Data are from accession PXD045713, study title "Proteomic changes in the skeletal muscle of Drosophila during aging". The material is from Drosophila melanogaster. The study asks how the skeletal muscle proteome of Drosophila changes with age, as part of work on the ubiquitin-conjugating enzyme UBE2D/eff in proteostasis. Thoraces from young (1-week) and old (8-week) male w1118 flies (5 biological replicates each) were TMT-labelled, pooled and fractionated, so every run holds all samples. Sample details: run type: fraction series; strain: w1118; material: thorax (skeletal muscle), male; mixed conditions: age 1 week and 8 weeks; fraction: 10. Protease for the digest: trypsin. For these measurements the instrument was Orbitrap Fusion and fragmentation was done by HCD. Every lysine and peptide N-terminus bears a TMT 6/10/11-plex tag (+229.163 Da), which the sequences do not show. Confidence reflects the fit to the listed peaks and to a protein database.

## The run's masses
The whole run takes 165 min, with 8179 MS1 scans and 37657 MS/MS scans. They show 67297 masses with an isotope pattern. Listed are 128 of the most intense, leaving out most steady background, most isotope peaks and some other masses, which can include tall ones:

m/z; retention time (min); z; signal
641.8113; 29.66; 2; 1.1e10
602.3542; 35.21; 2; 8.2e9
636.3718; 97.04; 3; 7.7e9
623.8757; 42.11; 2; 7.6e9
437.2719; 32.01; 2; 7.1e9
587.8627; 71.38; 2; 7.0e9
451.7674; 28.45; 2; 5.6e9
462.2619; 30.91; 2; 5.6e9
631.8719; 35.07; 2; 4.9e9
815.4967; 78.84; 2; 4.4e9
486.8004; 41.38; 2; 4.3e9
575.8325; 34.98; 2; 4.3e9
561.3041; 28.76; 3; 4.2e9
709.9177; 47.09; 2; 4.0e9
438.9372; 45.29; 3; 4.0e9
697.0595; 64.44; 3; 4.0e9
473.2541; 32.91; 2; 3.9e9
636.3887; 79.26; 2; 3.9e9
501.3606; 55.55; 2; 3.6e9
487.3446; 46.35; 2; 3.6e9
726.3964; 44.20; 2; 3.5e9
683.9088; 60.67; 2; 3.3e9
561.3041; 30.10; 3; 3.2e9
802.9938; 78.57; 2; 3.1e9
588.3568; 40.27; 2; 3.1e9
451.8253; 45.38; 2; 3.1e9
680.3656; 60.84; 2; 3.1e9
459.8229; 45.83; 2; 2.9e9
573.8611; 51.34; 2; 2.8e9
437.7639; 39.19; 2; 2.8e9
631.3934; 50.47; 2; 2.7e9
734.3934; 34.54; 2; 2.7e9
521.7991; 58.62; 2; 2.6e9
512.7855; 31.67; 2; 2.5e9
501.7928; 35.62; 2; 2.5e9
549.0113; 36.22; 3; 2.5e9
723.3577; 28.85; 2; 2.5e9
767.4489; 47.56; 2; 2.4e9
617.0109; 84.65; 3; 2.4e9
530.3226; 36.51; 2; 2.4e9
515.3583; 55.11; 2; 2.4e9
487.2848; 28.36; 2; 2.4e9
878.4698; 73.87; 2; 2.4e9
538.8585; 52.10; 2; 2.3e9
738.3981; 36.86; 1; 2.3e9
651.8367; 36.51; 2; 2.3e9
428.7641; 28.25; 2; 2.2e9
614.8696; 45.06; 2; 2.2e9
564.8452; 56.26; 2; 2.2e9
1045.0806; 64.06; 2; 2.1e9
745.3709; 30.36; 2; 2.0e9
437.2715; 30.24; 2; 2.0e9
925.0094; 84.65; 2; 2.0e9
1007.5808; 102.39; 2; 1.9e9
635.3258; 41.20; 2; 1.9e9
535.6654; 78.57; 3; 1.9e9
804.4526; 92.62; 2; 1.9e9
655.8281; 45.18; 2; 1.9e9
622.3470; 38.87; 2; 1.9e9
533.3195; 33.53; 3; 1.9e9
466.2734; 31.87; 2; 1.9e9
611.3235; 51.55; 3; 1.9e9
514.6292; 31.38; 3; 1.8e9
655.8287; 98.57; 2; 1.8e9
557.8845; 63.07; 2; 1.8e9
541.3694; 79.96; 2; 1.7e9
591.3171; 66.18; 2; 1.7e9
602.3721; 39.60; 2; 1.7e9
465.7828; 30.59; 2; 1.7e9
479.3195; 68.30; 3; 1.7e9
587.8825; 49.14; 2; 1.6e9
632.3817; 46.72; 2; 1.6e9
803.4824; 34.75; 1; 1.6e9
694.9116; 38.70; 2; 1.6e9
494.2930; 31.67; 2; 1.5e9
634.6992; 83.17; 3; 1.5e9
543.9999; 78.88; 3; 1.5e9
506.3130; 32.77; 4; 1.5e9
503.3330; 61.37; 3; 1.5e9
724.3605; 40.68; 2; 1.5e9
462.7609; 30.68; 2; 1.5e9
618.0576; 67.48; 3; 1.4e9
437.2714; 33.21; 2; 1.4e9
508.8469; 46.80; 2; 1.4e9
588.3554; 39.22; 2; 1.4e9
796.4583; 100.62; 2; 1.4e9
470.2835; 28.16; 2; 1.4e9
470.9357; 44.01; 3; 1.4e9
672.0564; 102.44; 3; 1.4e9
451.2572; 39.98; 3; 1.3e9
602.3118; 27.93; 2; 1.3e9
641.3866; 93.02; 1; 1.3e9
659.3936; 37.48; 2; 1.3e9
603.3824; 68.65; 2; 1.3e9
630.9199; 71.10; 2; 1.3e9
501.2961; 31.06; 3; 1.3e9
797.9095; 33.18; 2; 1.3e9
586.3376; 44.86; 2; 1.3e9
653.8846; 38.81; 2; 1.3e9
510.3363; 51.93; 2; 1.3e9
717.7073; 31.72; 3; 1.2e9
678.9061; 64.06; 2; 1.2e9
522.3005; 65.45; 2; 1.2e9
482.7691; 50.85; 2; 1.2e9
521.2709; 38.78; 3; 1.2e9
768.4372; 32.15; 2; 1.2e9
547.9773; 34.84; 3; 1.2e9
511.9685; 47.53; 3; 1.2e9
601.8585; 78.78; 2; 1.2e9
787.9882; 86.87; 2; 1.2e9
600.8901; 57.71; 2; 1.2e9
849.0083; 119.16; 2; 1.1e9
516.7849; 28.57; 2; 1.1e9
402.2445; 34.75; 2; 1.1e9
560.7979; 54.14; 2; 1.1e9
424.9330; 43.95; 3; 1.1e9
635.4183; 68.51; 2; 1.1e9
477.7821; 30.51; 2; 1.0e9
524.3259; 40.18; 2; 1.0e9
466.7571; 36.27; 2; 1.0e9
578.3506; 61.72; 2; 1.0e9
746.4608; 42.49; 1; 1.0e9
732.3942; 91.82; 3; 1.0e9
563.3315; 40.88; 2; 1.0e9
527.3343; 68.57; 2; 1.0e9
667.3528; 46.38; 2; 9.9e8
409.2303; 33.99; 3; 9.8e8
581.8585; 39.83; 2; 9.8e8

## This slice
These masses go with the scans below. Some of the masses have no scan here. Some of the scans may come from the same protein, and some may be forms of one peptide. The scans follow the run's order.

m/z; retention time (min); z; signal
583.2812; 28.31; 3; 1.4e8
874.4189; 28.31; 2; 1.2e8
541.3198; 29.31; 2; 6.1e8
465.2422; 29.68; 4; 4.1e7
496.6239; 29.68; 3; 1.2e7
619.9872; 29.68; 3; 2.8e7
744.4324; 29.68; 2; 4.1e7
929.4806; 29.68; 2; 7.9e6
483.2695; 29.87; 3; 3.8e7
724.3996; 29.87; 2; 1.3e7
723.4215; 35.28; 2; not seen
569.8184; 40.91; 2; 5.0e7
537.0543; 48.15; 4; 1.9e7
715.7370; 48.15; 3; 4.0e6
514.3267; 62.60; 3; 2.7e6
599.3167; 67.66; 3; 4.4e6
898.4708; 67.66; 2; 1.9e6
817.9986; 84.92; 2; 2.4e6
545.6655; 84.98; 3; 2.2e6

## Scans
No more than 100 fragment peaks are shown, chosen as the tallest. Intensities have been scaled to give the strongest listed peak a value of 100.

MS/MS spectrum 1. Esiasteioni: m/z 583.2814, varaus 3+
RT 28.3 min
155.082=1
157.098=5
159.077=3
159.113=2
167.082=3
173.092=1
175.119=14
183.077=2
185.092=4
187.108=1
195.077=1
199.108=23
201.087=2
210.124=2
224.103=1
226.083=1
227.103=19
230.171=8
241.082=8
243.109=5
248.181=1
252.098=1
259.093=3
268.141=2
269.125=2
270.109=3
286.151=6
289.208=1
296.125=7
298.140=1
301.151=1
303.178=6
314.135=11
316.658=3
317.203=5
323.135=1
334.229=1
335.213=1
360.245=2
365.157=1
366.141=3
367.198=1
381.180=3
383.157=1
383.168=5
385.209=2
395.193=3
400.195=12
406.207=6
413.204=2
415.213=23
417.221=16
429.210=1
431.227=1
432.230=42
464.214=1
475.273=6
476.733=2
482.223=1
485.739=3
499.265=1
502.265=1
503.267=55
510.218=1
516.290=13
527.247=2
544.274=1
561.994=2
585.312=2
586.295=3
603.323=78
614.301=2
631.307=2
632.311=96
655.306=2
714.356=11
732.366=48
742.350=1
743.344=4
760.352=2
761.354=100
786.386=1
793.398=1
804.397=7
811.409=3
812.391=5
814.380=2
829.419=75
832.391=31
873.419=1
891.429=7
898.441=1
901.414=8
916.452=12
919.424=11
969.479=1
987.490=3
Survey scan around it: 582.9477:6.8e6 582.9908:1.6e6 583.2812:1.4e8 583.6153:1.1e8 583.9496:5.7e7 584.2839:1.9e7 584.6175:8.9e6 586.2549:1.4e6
Annotation: 157.098 -> SP-28 internal; 159.077 -> AS internal; 159.113 -> SV-28 internal; 167.082 -> SP-18 internal; 173.092 -> AE-28 internal; 175.119 -> y1; 183.077 -> AE-18 internal; 185.092 -> SP internal; 187.108 -> SV internal; 199.108 -> PE-28 internal; 201.087 -> AE internal; 227.103 -> PE internal; 230.171 -> whole tag; 241.082 -> EE-18 internal; 243.109 -> NQ internal; 259.093 -> EE internal; 286.151 -> y2-17; 289.208 -> a1; 296.125 -> SPE-18 internal; 301.151 -> SVN internal; 303.178 -> y2; 314.135 -> SPE internal; 317.203 -> b1; 400.195 -> y3-17; 406.207 -> y7-18^2; 413.204 -> PESV internal; 415.213 -> y7^2; 417.221 -> y3; 429.210 -> SVNQ internal; 432.230 -> b2; 475.273 -> a3; 485.739 -> y9-17^2; 499.265 -> y4-17; 503.267 -> b3; 516.290 -> y4; 527.247 -> PESVN internal; 585.312 -> y5-18; 586.295 -> y5-17; 603.323 -> y5; 614.301 -> b4-18; 632.311 -> b4; 655.306 -> PESVNQ internal; 714.356 -> y6-18; 732.366 -> y6; 743.344 -> b5-18; 761.354 -> b5; 804.397 -> a6; 811.409 -> y7-18; 812.391 -> y7-17; 814.380 -> b6-18; 829.419 -> y7; 832.391 -> b6; 891.429 -> a7; 898.441 -> y8-18; 901.414 -> b7-18; 916.452 -> y8; 919.424 -> b7; 969.479 -> y9-18; 987.490 -> y9
Proposed sequence: SDAEEASPESVNQR
Chance of being right: 0.99

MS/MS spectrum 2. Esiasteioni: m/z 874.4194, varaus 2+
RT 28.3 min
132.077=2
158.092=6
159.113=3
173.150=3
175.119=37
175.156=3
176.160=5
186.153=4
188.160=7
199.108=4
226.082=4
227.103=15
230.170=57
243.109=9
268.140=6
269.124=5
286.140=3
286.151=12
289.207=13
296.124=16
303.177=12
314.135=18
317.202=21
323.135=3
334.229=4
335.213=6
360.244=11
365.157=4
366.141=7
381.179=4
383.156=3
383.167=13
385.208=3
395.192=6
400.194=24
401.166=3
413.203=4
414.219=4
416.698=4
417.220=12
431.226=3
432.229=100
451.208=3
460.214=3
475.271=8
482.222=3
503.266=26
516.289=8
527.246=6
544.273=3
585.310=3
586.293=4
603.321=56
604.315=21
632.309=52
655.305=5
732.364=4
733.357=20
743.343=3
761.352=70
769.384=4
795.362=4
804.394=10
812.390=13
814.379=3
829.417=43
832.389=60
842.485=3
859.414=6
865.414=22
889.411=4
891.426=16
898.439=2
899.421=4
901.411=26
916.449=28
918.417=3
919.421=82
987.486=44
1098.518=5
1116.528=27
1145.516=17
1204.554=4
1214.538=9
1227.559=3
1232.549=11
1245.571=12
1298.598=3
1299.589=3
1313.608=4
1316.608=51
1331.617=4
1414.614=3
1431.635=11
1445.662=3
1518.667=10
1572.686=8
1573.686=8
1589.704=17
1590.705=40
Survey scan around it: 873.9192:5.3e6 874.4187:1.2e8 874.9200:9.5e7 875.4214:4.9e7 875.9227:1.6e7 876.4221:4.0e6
The same neutral mass as scan 1, in a different charge state and at about the same time. The peaks in common include scan 1's y2, y3, y4, y5, y6, y7, y8 and y9.
Annotation: 158.092 -> y1-17; 175.119 -> y1; 199.108 -> PE-28 internal; 227.103 -> PE internal; 230.170 -> whole tag; 243.109 -> NQ internal; 286.151 -> y2-17; 289.207 -> a1; 296.124 -> SPE-18 internal; 303.177 -> y2; 314.135 -> SPE internal; 317.202 -> b1; 400.194 -> y3-17; 401.166 -> AEEA internal; 413.203 -> PESV internal; 414.219 -> b2-18; 417.220 -> y3; 432.229 -> b2; 475.271 -> a3; 503.266 -> b3; 516.289 -> y4; 527.246 -> PESVN internal; 585.310 -> y5-18; 586.293 -> y5-17; 603.321 -> y5; 604.315 -> a4; 632.309 -> b4; 655.305 -> PESVNQ internal; 732.364 -> y6; 733.357 -> a5; 743.343 -> b5-18; 761.352 -> b5; 804.394 -> a6; 812.390 -> y7-17; 814.379 -> b6-18; 829.417 -> y7; 832.389 -> b6; 865.414 -> prec-18^2; 891.426 -> a7; 898.439 -> y8-18; 899.421 -> y8-17; 901.411 -> b7-18; 916.449 -> y8; 919.421 -> b7; 987.486 -> y9; 1098.518 -> y10-18; 1116.528 -> y10; 1145.516 -> b9; 1204.554 -> a10; 1214.538 -> b10-18; 1227.559 -> y11-18; 1232.549 -> b10; 1245.571 -> y11; 1298.598 -> y12-18; 1299.589 -> y12-17; 1313.608 -> b11-18; 1316.608 -> y12; 1331.617 -> b11; 1414.614 -> y13-17; 1431.635 -> y13; 1445.662 -> b12
Proposed sequence: SDAEEASPESVNQR
Chance of being right: 0.99

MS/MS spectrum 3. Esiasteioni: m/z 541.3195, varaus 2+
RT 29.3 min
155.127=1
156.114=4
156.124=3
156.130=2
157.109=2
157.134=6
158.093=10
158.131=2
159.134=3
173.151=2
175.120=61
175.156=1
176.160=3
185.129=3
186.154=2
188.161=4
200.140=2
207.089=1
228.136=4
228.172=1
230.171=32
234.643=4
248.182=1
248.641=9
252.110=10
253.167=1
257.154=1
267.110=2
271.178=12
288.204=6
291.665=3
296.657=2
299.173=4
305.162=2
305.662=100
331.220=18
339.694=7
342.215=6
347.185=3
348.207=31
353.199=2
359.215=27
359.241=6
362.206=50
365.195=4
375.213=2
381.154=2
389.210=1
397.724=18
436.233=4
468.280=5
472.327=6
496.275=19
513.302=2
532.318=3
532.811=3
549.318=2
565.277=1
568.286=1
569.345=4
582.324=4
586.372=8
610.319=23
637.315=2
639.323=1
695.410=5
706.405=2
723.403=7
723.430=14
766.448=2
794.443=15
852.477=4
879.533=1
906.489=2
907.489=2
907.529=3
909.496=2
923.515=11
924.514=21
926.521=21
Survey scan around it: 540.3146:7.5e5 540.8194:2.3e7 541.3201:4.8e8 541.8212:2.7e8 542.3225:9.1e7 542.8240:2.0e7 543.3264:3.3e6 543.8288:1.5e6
Annotation: 157.109 -> y1-18; 157.134 -> LA-28 internal; 158.093 -> y1-17; 175.120 -> y1; 185.129 -> LA internal; 200.140 -> NL-28 internal; 228.136 -> NL internal; 230.171 -> whole tag; 252.110 -> HN internal; 271.178 -> y2-17; 288.204 -> y2; 299.173 -> NLA internal; 331.220 -> a1; 342.215 -> y3-17; 353.199 -> b4-18^2; 359.215 -> b1; 359.241 -> y3; 362.206 -> b4^2; 365.195 -> HNL internal; 389.210 -> b5-17^2; 397.724 -> b5^2; 436.233 -> HNLA internal; 468.280 -> a2; 472.327 -> y4; 496.275 -> b2; 532.318 -> prec-18^2; 532.811 -> prec-17^2; 569.345 -> y5-17; 582.324 -> a3; 586.372 -> y5; 610.319 -> b3; 695.410 -> a4; 706.405 -> y6-17; 723.403 -> b4; 723.430 -> y6; 766.448 -> a5; 794.443 -> b5; 879.533 -> a6; 907.529 -> b6
Proposed sequence: EHNLALR
Chance of being right: 0.99

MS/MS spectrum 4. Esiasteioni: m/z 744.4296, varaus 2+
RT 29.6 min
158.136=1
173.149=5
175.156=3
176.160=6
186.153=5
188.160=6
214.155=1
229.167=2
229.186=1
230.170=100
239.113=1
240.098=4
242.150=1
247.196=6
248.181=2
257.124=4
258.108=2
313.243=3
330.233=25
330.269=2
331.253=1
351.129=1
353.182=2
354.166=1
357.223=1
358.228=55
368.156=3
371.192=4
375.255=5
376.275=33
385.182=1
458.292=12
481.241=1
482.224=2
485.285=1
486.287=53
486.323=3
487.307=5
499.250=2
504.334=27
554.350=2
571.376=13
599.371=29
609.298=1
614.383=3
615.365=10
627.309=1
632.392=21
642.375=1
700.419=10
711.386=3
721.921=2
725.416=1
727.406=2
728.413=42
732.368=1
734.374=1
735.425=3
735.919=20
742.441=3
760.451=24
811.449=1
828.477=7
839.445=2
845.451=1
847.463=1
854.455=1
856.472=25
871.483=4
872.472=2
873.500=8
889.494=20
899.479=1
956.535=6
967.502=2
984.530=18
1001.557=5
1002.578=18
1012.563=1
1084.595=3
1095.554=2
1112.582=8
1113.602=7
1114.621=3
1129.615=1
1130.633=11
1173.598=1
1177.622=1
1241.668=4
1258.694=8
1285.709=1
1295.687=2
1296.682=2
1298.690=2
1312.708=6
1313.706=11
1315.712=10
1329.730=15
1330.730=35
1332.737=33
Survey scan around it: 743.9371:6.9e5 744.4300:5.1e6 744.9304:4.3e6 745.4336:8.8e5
Annotation: 214.155 -> QL-28 internal; 230.170 -> whole tag; 240.098 -> EQ-18 internal; 242.150 -> QL internal; 257.124 -> QQ internal; 258.108 -> EQ internal; 330.233 -> a1; 353.182 -> QLE-18 internal; 358.228 -> b1; 371.192 -> QLE internal; 376.275 -> y1; 385.182 -> QQQ internal; 458.292 -> a2; 486.287 -> b2; 486.323 -> y2-18; 487.307 -> y2-17; 499.250 -> QLEQ internal; 504.334 -> y2; 571.376 -> a3; 599.371 -> b3; 614.383 -> y3-18; 615.365 -> y3-17; 632.392 -> y3; 700.419 -> a4; 711.386 -> b4-17; 728.413 -> b4; 735.425 -> prec-18^2; 735.919 -> prec-17^2; 742.441 -> y4-18; 760.451 -> y4; 828.477 -> a5; 839.445 -> b5-17; 856.472 -> b5; 871.483 -> y5-18; 872.472 -> y5-17; 889.494 -> y5; 956.535 -> a6; 967.502 -> b6-17; 984.530 -> b6; 1002.578 -> y6; 1084.595 -> a7; 1095.554 -> b7-17; 1112.582 -> b7; 1113.602 -> y7-17; 1130.633 -> y7
Proposed sequence: QQLEQQQK
Chance of being right: 0.99

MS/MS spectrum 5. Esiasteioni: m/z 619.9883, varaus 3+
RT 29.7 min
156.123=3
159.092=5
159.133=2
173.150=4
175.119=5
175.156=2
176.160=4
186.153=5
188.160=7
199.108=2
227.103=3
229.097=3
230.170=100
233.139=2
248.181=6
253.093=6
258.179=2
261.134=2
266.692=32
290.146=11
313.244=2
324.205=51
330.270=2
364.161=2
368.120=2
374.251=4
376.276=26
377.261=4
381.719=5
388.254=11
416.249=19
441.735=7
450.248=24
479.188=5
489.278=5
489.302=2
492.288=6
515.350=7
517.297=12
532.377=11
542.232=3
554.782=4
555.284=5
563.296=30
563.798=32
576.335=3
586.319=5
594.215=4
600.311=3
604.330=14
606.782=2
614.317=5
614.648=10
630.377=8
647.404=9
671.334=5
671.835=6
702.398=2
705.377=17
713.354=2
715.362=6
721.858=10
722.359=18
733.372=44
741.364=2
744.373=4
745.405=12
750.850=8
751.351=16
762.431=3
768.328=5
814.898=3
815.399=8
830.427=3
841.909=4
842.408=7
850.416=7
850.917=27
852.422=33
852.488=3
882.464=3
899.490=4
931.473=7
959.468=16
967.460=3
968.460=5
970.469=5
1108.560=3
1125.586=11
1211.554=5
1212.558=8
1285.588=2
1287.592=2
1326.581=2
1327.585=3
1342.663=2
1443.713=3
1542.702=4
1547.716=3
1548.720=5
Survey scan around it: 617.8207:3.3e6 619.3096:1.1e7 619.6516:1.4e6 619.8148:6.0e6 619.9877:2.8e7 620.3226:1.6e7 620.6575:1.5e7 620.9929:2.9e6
Annotation: 159.092 -> imm W; 199.108 -> EP-28 internal; 227.103 -> EP internal; 230.170 -> whole tag; 253.093 -> HD internal; 258.179 -> y2-17^2; 266.692 -> y2^2; 324.205 -> y3^2; 364.161 -> PEH internal; 368.120 -> HDD internal; 376.276 -> y1; 381.719 -> y4^2; 388.254 -> a1; 416.249 -> b1; 441.735 -> y5-17^2; 450.248 -> y5^2; 479.188 -> PEHD internal; 489.302 -> a2; 515.350 -> y2-17; 517.297 -> b2; 532.377 -> y2; 554.782 -> y7-17^2; 555.284 -> y7-17^2 13C; 563.296 -> y7^2; 563.798 -> y7^2 13C; 576.335 -> a3; 586.319 -> b3-18; 594.215 -> PEHDD internal; 604.330 -> b3; 614.317 -> prec-17^3; 614.648 -> prec-17^3 13C; 630.377 -> y3-17; 647.404 -> y3; 671.334 -> y9^2; 671.835 -> y9^2 13C; 705.377 -> a4; 715.362 -> b4-18; 721.858 -> y10^2; 722.359 -> y10^2 13C; 733.372 -> b4; 745.405 -> y4-17; 762.431 -> y4; 830.427 -> b5; 882.464 -> y5-17; 899.490 -> y5; 931.473 -> a6; 959.468 -> b6; 1108.560 -> y7-17; 1125.586 -> y7; 1211.554 -> b8; 1212.558 -> b8 13C; 1326.581 -> b9; 1327.585 -> b9 13C
Proposed sequence: WTSEPEHDDRK
Chance of being right: 0.99

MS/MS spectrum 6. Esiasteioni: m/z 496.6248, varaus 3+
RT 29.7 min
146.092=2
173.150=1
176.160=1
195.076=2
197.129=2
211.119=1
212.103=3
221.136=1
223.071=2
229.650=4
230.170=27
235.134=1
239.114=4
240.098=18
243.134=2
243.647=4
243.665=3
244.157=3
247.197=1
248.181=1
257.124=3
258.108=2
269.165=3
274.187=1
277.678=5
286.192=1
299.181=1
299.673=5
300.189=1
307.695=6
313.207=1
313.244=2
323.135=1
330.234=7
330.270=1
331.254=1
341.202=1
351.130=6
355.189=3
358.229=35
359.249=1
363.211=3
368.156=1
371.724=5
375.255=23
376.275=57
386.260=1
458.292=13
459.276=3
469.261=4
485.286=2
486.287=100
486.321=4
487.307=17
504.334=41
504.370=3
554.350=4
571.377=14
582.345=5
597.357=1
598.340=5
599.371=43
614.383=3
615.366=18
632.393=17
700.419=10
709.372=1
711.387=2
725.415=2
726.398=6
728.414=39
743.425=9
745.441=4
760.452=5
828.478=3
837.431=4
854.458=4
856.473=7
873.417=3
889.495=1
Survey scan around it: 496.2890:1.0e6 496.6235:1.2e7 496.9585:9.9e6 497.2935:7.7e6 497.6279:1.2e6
Same neutral mass as scan 4, in a different charge state and at about the same time. The peaks in common include that scan's b3, b4, b5, y1, y2, y3, y4 and y5.
Annotation: 230.170 -> whole tag; 240.098 -> EQ-18 internal; 243.134 -> LE internal; 244.157 -> y2-17^2; 257.124 -> QQ internal; 258.108 -> EQ internal; 330.234 -> a1; 358.229 -> b1; 359.249 -> y1-17; 376.275 -> y1; 458.292 -> a2; 469.261 -> b2-17; 486.287 -> b2; 486.321 -> y2-18; 487.307 -> y2-17; 504.334 -> y2; 571.377 -> a3; 582.345 -> b3-17; 599.371 -> b3; 614.383 -> y3-18; 615.366 -> y3-17; 632.393 -> y3; 700.419 -> a4; 711.387 -> b4-17; 728.414 -> b4; 743.425 -> y4-17; 760.452 -> y4; 828.478 -> a5; 856.473 -> b5; 889.495 -> y5
Proposed sequence: QQLEQQQK
Chance of being right: 0.99

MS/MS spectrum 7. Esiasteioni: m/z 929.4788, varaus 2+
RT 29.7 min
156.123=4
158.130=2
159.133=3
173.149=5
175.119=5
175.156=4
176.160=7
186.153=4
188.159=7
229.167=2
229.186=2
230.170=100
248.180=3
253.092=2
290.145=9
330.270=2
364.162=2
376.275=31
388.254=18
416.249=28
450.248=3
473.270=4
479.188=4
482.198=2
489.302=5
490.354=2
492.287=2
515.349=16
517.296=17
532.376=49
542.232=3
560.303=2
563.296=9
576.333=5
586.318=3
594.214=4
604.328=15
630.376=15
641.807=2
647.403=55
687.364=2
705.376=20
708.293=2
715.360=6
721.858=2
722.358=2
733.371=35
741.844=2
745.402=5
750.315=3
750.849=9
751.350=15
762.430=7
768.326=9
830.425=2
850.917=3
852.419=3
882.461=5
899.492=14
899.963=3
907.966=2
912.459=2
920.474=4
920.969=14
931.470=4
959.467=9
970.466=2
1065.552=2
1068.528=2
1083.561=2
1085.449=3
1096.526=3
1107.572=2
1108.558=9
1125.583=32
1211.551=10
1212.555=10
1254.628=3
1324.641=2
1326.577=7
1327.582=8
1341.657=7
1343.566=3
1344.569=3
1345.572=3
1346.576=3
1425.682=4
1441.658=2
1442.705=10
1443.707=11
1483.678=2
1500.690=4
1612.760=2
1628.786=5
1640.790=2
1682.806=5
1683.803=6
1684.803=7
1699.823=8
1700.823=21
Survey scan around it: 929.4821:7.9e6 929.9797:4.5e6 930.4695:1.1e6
Same neutral mass as scan 5, at another charge and at about the same time. The peaks in common include scan 5's y2, y3, y4, y5, y5^2, y7, y7^2 and y10^2.
Annotation: 230.170 -> whole tag; 253.092 -> HD internal; 364.162 -> PEH internal; 376.275 -> y1; 388.254 -> a1; 416.249 -> b1; 450.248 -> y5^2; 479.188 -> PEHD internal; 489.302 -> a2; 515.349 -> y2-17; 517.296 -> b2; 532.376 -> y2; 563.296 -> y7^2; 576.333 -> a3; 586.318 -> b3-18; 594.214 -> PEHDD internal; 604.328 -> b3; 630.376 -> y3-17; 647.403 -> y3; 705.376 -> a4; 715.360 -> b4-18; 721.858 -> y10^2; 722.358 -> y10^2 13C; 733.371 -> b4; 741.844 -> b10^2; 745.402 -> y4-17; 750.315 -> PEHDDR internal; 762.430 -> y4; 830.425 -> b5; 882.461 -> y5-17; 899.492 -> y5; 920.474 -> prec-18^2; 920.969 -> prec-17^2; 931.470 -> a6; 959.467 -> b6; 1068.528 -> a7; 1096.526 -> b7; 1107.572 -> y7-18; 1108.558 -> y7-17; 1125.583 -> y7; 1211.551 -> b8; 1212.555 -> b8 13C; 1254.628 -> y8; 1324.641 -> y9-17; 1326.577 -> b9; 1327.582 -> b9 13C; 1341.657 -> y9; 1425.682 -> y10-17; 1442.705 -> y10; 1443.707 -> y10 13C
Proposed sequence: WTSEPEHDDRK
Chance of being right: 0.99

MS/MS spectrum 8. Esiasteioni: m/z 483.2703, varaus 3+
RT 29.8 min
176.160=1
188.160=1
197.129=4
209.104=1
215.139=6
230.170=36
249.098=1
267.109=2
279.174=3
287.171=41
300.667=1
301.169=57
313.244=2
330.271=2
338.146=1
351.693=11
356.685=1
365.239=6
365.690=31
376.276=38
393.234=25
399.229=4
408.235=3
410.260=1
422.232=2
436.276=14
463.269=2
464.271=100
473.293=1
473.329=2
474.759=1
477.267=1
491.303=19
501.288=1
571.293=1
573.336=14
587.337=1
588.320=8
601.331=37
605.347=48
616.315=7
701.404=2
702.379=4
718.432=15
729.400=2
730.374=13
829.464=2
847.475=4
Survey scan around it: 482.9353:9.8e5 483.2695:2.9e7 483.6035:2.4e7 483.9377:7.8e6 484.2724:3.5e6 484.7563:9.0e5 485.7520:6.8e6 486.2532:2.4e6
Annotation: 209.104 -> AH internal; 230.170 -> whole tag; 249.098 -> HE-18 internal; 267.109 -> HE internal; 301.169 -> b3^2; 338.146 -> AHE internal; 356.685 -> b4-18^2; 365.239 -> a1; 365.690 -> b4^2; 376.276 -> y1; 393.234 -> b1; 422.232 -> b5^2; 436.276 -> a2; 464.271 -> b2; 473.293 -> y2-18; 477.267 -> prec-18^3; 491.303 -> y2; 573.336 -> a3; 587.337 -> y3-18; 588.320 -> y3-17; 601.331 -> b3; 605.347 -> y3; 701.404 -> y4-17; 702.379 -> a4; 718.432 -> y4; 730.374 -> b4; 829.464 -> y5-18; 847.475 -> y5
Proposed sequence: YAHEINDK
Chance of being right: 0.99

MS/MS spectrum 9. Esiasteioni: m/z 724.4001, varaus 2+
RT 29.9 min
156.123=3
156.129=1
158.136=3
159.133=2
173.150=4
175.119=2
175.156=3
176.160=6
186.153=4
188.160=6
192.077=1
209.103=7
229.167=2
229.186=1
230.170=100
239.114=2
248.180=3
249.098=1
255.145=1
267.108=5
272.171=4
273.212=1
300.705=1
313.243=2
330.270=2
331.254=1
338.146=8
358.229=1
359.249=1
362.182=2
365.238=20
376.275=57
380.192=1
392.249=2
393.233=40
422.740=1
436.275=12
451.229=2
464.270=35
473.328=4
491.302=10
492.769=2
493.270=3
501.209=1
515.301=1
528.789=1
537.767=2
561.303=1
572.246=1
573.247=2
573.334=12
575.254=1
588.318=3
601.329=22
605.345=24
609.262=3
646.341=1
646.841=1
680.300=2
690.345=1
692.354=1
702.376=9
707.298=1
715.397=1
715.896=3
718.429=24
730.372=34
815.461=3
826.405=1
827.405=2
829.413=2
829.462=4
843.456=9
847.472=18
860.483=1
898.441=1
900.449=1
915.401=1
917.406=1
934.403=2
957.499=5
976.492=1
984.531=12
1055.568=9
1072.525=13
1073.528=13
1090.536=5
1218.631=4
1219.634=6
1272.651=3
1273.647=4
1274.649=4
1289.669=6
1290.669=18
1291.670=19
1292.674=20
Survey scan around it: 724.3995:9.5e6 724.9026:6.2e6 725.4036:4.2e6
The same neutral mass as scan 8, in a different charge state and at about the same time. Recurring here: that scan's b2, b3, b4, y1, y2, y3, y4 and y5.
Annotation: 209.103 -> AH internal; 230.170 -> whole tag; 239.114 -> HE-28 internal; 249.098 -> HE-18 internal; 267.108 -> HE internal; 338.146 -> AHE internal; 359.249 -> y1-17; 362.182 -> HEI-18 internal; 365.238 -> a1; 376.275 -> y1; 380.192 -> HEI internal; 393.233 -> b1; 436.275 -> a2; 451.229 -> AHEI internal; 464.270 -> b2; 491.302 -> y2; 492.769 -> y6^2; 573.334 -> a3; 588.318 -> y3-17; 601.329 -> b3; 605.345 -> y3; 702.376 -> a4; 715.397 -> prec-18^2; 718.429 -> y4; 730.372 -> b4; 815.461 -> a5; 829.462 -> y5-18; 843.456 -> b5; 847.472 -> y5; 957.499 -> b6; 984.531 -> y6; 1055.568 -> y7; 1072.525 -> b7; 1073.528 -> b7 13C
Proposed sequence: YAHEINDK
Chance of being right: 0.99

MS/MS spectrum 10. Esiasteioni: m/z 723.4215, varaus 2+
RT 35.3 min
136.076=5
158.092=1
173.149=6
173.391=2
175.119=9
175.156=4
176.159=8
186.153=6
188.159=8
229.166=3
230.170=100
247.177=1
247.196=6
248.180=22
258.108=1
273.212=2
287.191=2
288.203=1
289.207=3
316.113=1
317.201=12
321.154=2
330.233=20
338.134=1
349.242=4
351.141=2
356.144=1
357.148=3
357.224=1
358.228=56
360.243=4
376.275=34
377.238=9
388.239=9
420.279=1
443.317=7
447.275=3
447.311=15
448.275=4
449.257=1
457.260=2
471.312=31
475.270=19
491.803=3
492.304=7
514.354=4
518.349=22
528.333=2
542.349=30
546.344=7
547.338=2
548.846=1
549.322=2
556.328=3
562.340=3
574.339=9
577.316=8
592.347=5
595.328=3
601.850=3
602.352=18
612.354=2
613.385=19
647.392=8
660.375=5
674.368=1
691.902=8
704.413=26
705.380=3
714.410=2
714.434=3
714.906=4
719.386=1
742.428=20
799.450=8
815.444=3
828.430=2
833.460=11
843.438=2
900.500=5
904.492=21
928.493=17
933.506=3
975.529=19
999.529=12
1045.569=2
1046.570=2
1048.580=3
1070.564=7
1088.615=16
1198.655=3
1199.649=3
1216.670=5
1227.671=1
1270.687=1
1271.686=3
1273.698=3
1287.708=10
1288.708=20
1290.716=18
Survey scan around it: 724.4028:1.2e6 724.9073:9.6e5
Annotation: 230.170 -> whole tag; 258.108 -> AEG internal; 316.113 -> EGE internal; 330.233 -> a1; 358.228 -> b1; 376.275 -> y1; 443.317 -> a2; 447.311 -> y2; 471.312 -> b2; 514.354 -> a3; 518.349 -> y3; 542.349 -> b3; 613.385 -> b4; 647.392 -> y4; 704.413 -> y5; 714.410 -> prec-18^2; 714.434 -> a5; 714.906 -> prec-17^2; 742.428 -> b5; 799.450 -> b6; 815.444 -> y6-18; 833.460 -> y6; 900.500 -> a7; 904.492 -> y7; 928.493 -> b7; 975.529 -> y8; 999.529 -> b8; 1070.564 -> b9; 1088.615 -> y9
Proposed sequence: QLAAEGEAAK
Chance of being right: 0.99

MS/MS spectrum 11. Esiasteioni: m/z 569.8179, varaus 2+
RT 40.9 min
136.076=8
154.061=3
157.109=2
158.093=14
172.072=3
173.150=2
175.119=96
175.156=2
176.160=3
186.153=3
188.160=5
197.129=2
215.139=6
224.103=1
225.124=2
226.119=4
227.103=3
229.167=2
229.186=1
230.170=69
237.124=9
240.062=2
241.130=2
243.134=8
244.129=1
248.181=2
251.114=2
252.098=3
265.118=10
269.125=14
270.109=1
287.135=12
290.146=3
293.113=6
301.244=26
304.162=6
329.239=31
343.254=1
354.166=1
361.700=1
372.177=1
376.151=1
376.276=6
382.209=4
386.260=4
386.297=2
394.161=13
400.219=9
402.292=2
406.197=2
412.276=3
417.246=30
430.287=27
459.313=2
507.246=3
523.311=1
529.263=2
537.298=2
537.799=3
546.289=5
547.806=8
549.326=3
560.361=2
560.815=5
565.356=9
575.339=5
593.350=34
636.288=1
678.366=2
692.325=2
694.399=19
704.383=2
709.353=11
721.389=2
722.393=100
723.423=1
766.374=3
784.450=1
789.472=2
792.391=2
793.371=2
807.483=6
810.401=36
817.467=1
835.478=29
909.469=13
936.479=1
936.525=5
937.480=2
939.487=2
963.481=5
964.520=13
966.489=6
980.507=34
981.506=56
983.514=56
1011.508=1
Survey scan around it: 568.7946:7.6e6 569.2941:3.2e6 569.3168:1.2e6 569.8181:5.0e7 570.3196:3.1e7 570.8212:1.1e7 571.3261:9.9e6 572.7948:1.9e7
Annotation: 136.076 -> imm Y; 157.109 -> y1-18; 158.093 -> y1-17; 175.119 -> y1; 215.139 -> EL-28 internal; 225.124 -> EL-18 internal; 230.170 -> whole tag; 237.124 -> TY-28 internal; 243.134 -> EL internal; 265.118 -> TY internal; 287.135 -> y2-17; 293.113 -> YE internal; 301.244 -> a1; 304.162 -> y2; 329.239 -> b1; 354.166 -> ELE-18 internal; 372.177 -> ELE internal; 376.151 -> TYE-18 internal; 394.161 -> TYE internal; 400.219 -> y3-17; 402.292 -> a2; 406.197 -> YEL internal; 412.276 -> b2-18; 417.246 -> y3; 430.287 -> b2; 507.246 -> TYEL internal; 529.263 -> y4-17; 546.289 -> y4; 560.815 -> prec-18^2; 565.356 -> a3; 575.339 -> b3-18; 593.350 -> b3; 692.325 -> y5-17; 694.399 -> a4; 704.383 -> b4-18; 709.353 -> y5; 722.393 -> b4; 792.391 -> y6-18; 793.371 -> y6-17; 807.483 -> a5; 810.401 -> y6; 817.467 -> b5-18; 835.478 -> b5; 936.525 -> a6; 964.520 -> b6
Proposed sequence: VTYELER
Chance of being right: 0.98

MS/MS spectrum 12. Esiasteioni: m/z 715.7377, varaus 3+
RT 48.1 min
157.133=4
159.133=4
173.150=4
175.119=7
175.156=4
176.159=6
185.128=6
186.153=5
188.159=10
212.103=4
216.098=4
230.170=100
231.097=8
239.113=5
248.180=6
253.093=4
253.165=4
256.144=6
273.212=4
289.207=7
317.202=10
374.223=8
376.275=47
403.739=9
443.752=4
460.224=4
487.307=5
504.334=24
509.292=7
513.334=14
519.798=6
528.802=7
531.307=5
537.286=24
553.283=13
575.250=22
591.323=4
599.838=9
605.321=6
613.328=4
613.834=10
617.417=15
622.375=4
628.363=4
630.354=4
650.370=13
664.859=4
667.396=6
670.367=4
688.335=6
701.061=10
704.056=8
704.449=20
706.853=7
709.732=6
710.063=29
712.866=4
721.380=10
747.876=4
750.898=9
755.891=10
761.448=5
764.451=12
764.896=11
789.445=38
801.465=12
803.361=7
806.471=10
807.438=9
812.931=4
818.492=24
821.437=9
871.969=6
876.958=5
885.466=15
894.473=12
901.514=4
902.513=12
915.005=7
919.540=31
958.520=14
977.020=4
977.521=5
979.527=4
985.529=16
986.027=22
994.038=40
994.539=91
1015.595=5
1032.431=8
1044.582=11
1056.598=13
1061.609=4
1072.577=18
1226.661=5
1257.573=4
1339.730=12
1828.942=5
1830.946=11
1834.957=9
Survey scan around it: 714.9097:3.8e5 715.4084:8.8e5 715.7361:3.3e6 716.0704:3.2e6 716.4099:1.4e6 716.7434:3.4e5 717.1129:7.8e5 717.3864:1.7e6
Annotation: 216.098 -> TN internal; 230.170 -> whole tag; 239.113 -> HT internal; 289.207 -> a1; 317.202 -> b1; 374.223 -> b2; 376.275 -> y1; 403.739 -> b5^2; 443.752 -> b6-17^2; 487.307 -> y2-17; 504.334 -> y2; 509.292 -> a3; 519.798 -> y7-18^2; 528.802 -> y7^2; 537.286 -> b3; 605.321 -> b8-17^2; 613.328 -> y8-17^2; 613.834 -> b8^2; 617.417 -> y3; 622.375 -> a4; 650.370 -> b4; 670.367 -> y9^2; 704.449 -> y4; 709.732 -> prec-18^3; 710.063 -> prec-17^3; 712.866 -> b10-17^2; 721.380 -> b10^2; 755.891 -> b11-18^2; 764.896 -> b11^2; 789.445 -> b5-17; 801.465 -> y5-17; 806.471 -> b5; 812.931 -> b12-17^2; 818.492 -> y5; 821.437 -> b12^2; 876.958 -> b13-17^2; 885.466 -> b13^2; 902.513 -> y6-17; 915.005 -> y13^2; 919.540 -> y6; 1056.598 -> y7; 1072.577 -> b7-17; 1226.661 -> b8; 1339.730 -> y9
Proposed sequence: SGYLRPWHTNSLQK
Chance of being right: 0.99

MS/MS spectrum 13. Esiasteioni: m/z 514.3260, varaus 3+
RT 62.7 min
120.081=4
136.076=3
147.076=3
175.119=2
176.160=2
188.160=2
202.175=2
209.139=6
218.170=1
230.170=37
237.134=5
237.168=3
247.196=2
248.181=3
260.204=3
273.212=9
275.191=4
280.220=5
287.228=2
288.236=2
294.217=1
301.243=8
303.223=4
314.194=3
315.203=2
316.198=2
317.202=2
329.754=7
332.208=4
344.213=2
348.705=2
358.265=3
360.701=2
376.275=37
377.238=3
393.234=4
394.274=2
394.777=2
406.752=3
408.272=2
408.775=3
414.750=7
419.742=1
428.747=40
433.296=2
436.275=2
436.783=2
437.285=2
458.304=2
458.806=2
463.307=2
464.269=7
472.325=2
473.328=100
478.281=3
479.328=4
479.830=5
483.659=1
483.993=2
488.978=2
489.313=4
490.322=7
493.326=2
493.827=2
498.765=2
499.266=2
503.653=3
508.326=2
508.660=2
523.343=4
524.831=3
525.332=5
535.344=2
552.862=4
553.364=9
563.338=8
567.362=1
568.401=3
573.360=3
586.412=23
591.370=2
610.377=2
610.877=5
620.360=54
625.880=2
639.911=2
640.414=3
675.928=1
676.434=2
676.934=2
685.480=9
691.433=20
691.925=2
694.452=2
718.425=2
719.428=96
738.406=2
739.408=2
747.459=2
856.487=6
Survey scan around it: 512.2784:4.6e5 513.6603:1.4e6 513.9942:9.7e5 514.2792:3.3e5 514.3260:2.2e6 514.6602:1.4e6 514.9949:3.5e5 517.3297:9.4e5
Annotation: 136.076 -> imm Y; 209.139 -> VH-28 internal; 230.170 -> whole tag; 237.134 -> VH internal; 237.168 -> y2^2; 358.265 -> y1-18; 376.275 -> y1; 393.234 -> b1; 419.742 -> b6-18^2; 428.747 -> b6^2; 436.275 -> a2; 464.269 -> b2; 473.328 -> y2; 478.281 -> b7^2; 508.326 -> prec-18^3; 508.660 -> prec-18^3 13C; 535.344 -> a3; 563.338 -> b3; 568.401 -> y3-18; 586.412 -> y3; 620.360 -> b4; 685.480 -> y4; 691.433 -> a5; 719.428 -> b5; 856.487 -> b6
Proposed sequence: YAVGVHVLPK
Chance of being right: 0.99

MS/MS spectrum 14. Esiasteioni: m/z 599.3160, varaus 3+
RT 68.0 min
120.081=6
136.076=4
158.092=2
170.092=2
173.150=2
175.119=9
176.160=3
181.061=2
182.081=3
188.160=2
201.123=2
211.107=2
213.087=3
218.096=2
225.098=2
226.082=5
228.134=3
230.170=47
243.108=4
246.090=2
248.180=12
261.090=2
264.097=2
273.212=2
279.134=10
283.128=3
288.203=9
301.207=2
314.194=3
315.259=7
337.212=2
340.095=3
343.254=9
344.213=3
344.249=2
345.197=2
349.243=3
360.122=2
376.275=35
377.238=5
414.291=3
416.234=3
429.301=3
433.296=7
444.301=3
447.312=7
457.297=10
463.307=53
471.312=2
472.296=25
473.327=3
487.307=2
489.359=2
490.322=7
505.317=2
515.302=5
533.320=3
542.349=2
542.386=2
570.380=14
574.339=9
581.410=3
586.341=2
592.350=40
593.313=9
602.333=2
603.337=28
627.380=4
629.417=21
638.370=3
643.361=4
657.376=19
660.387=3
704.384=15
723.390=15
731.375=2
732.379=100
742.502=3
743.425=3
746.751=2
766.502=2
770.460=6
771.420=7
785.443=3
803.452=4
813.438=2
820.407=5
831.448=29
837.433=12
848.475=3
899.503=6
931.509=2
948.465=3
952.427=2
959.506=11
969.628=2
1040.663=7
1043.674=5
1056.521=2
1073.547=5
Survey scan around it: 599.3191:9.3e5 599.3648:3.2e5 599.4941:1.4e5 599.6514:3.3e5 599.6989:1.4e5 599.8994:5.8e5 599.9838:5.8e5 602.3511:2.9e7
Annotation: 218.096 -> NM-28 internal; 228.134 -> VQ internal; 230.170 -> whole tag; 243.108 -> QN internal; 246.090 -> NM internal; 261.090 -> EM internal; 315.259 -> a1; 343.254 -> b1; 376.275 -> y1; 444.301 -> a2; 463.307 -> y2; 472.296 -> b2; 574.339 -> y3-18; 592.350 -> y3; 593.313 -> prec-18^3; 603.337 -> b3; 704.384 -> a4; 723.390 -> y4; 732.379 -> b4; 803.452 -> a5; 813.438 -> b5-18; 820.407 -> y5-17; 831.448 -> b5; 837.433 -> y5; 931.509 -> a6; 948.465 -> y6-17; 959.506 -> b6; 1056.521 -> b7-17; 1073.547 -> b7
Proposed sequence: IEMEVQNMESK
Chance of being right: 0.99
Probable co-eluting peptide: GGLLPVGK (2+, m/z 599.90): 344.213 -> b2; 433.296 -> y2; 457.297 -> b3; 570.380 -> b4; 629.417 -> y4; 742.502 -> y5; 766.502 -> b6

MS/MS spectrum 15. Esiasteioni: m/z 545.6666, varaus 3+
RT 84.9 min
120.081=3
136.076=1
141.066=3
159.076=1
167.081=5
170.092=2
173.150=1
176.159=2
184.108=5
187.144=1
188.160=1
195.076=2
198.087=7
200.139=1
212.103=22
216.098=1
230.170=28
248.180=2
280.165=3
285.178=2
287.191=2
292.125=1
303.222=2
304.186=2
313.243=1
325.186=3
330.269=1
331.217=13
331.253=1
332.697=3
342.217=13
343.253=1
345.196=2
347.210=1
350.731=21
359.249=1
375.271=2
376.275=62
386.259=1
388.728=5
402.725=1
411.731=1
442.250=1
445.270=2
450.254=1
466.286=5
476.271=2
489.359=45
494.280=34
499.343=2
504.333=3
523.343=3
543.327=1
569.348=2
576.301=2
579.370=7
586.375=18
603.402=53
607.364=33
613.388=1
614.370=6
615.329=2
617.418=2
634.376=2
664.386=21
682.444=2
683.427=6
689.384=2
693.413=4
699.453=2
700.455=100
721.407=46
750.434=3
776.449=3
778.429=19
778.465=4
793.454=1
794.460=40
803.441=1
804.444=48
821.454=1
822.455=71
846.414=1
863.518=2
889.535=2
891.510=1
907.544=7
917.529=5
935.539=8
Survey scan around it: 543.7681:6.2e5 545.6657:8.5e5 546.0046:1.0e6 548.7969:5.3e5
Annotation: 136.076 -> imm Y; 141.066 -> GT-18 internal; 159.076 -> GT internal; 184.108 -> PN-28 internal; 198.087 -> GGT-18 internal; 212.103 -> PN internal; 216.098 -> GGT internal; 230.170 -> whole tag; 303.222 -> a1; 325.186 -> IPN internal; 331.217 -> b1; 342.217 -> y4-17^2; 350.731 -> y4^2; 359.249 -> y1-17; 376.275 -> y1; 466.286 -> a2; 476.271 -> b2-18; 489.359 -> y2; 494.280 -> b2; 579.370 -> a3; 586.375 -> y3-17; 603.402 -> y3; 607.364 -> b3; 664.386 -> b4; 682.444 -> y4-18; 683.427 -> y4-17; 693.413 -> a5; 700.455 -> y4; 721.407 -> b5; 794.460 -> a6; 804.444 -> b6-18; 822.455 -> b6; 907.544 -> a7; 917.529 -> b7-18; 935.539 -> b7
Proposed sequence: TYLGGTIPNLK
Chance of being right: 0.99

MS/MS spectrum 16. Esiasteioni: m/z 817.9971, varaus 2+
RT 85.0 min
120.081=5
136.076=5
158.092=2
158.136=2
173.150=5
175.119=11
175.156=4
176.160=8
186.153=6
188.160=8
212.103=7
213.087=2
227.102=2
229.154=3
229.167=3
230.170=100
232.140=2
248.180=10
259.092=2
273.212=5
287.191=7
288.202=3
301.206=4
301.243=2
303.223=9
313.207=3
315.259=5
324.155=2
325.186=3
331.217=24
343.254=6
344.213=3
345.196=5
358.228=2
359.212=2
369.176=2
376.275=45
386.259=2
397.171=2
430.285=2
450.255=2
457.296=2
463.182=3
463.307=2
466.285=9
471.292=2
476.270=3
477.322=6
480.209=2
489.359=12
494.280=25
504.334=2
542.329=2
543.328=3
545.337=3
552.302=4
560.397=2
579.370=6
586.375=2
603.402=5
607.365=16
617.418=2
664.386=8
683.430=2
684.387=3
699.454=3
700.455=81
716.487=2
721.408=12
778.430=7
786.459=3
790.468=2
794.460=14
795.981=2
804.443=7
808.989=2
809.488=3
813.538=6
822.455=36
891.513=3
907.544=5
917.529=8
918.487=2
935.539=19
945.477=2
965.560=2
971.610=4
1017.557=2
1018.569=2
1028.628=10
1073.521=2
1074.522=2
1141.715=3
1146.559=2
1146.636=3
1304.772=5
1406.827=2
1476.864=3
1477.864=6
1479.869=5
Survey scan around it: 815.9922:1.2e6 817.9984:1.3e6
Same neutral mass as scan 15, at another charge and at about the same time. The peaks in common include scan 15's b4, b5, b6, b7, y1, y2, y3 and y4.
Annotation: 136.076 -> imm Y; 212.103 -> PN internal; 230.170 -> whole tag; 303.223 -> a1; 325.186 -> IPN internal; 331.217 -> b1; 376.275 -> y1; 466.285 -> a2; 476.270 -> b2-18; 489.359 -> y2; 494.280 -> b2; 579.370 -> a3; 586.375 -> y3-17; 603.402 -> y3; 607.365 -> b3; 664.386 -> b4; 683.430 -> y4-17; 700.455 -> y4; 721.408 -> b5; 794.460 -> a6; 804.443 -> b6-18; 808.989 -> prec-18^2; 809.488 -> prec-17^2; 813.538 -> y5; 822.455 -> b6; 907.544 -> a7; 917.529 -> b7-18; 935.539 -> b7; 971.610 -> y7; 1028.628 -> y8; 1141.715 -> y9; 1146.636 -> b9; 1304.772 -> y10
Proposed sequence: TYLGGTIPNLK
Chance of being right: 0.99

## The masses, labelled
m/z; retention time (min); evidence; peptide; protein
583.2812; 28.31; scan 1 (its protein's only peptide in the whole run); SDAEEASPESVNQR; Gbp2 (rests on one peptide)
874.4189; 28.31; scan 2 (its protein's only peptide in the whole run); SDAEEASPESVNQR; Gbp2 (rests on one peptide)
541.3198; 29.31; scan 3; EHNLALR; ND-B14.5A
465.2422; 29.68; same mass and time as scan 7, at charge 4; WTSEPEHDDRK; Cyt-c1
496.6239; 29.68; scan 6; QQLEQQQK; brp
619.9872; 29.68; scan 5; WTSEPEHDDRK; Cyt-c1
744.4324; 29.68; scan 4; QQLEQQQK; brp
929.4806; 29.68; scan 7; WTSEPEHDDRK; Cyt-c1
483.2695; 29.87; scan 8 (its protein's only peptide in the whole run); YAHEINDK; Tango11 (rests on one peptide)
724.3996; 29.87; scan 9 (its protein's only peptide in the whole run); YAHEINDK; Tango11 (rests on one peptide)
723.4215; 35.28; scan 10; QLAAEGEAAK; ND-B14.5A
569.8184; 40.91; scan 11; VTYELER; brp
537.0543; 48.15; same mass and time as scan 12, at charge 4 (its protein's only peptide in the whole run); SGYLRPWHTNSLQK; l(2)efl (rests on one peptide)
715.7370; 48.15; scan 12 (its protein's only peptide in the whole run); SGYLRPWHTNSLQK; l(2)efl (rests on one peptide)
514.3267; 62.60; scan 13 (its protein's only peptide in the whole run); YAVGVHVLPK; Ahcy (rests on one peptide)
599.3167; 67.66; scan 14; IEMEVQNMESK; brp
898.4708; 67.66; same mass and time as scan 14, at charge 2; IEMEVQNMESK; brp
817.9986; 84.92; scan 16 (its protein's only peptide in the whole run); TYLGGTIPNLK; crb (rests on one peptide)
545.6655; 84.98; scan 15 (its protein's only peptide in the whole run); TYLGGTIPNLK; crb (rests on one peptide)

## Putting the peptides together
- Scans 3 and 10: 2 peptides of NADH dehydrogenase [ubiquinone] 1 alpha subcomplex subunit 7 (ND-B14.5A, Q8SYB3). These scans cover residues 23-29 and 78-87 of its 103 residues.
- Scans 4, 6, 11 and 14: 3 peptides of Bruchpilot, isoform N (brp, A0ACD4DAP6). These scans cover residues 1498-1504, 1602-1612 and 2068-2075 of its 2243 residues.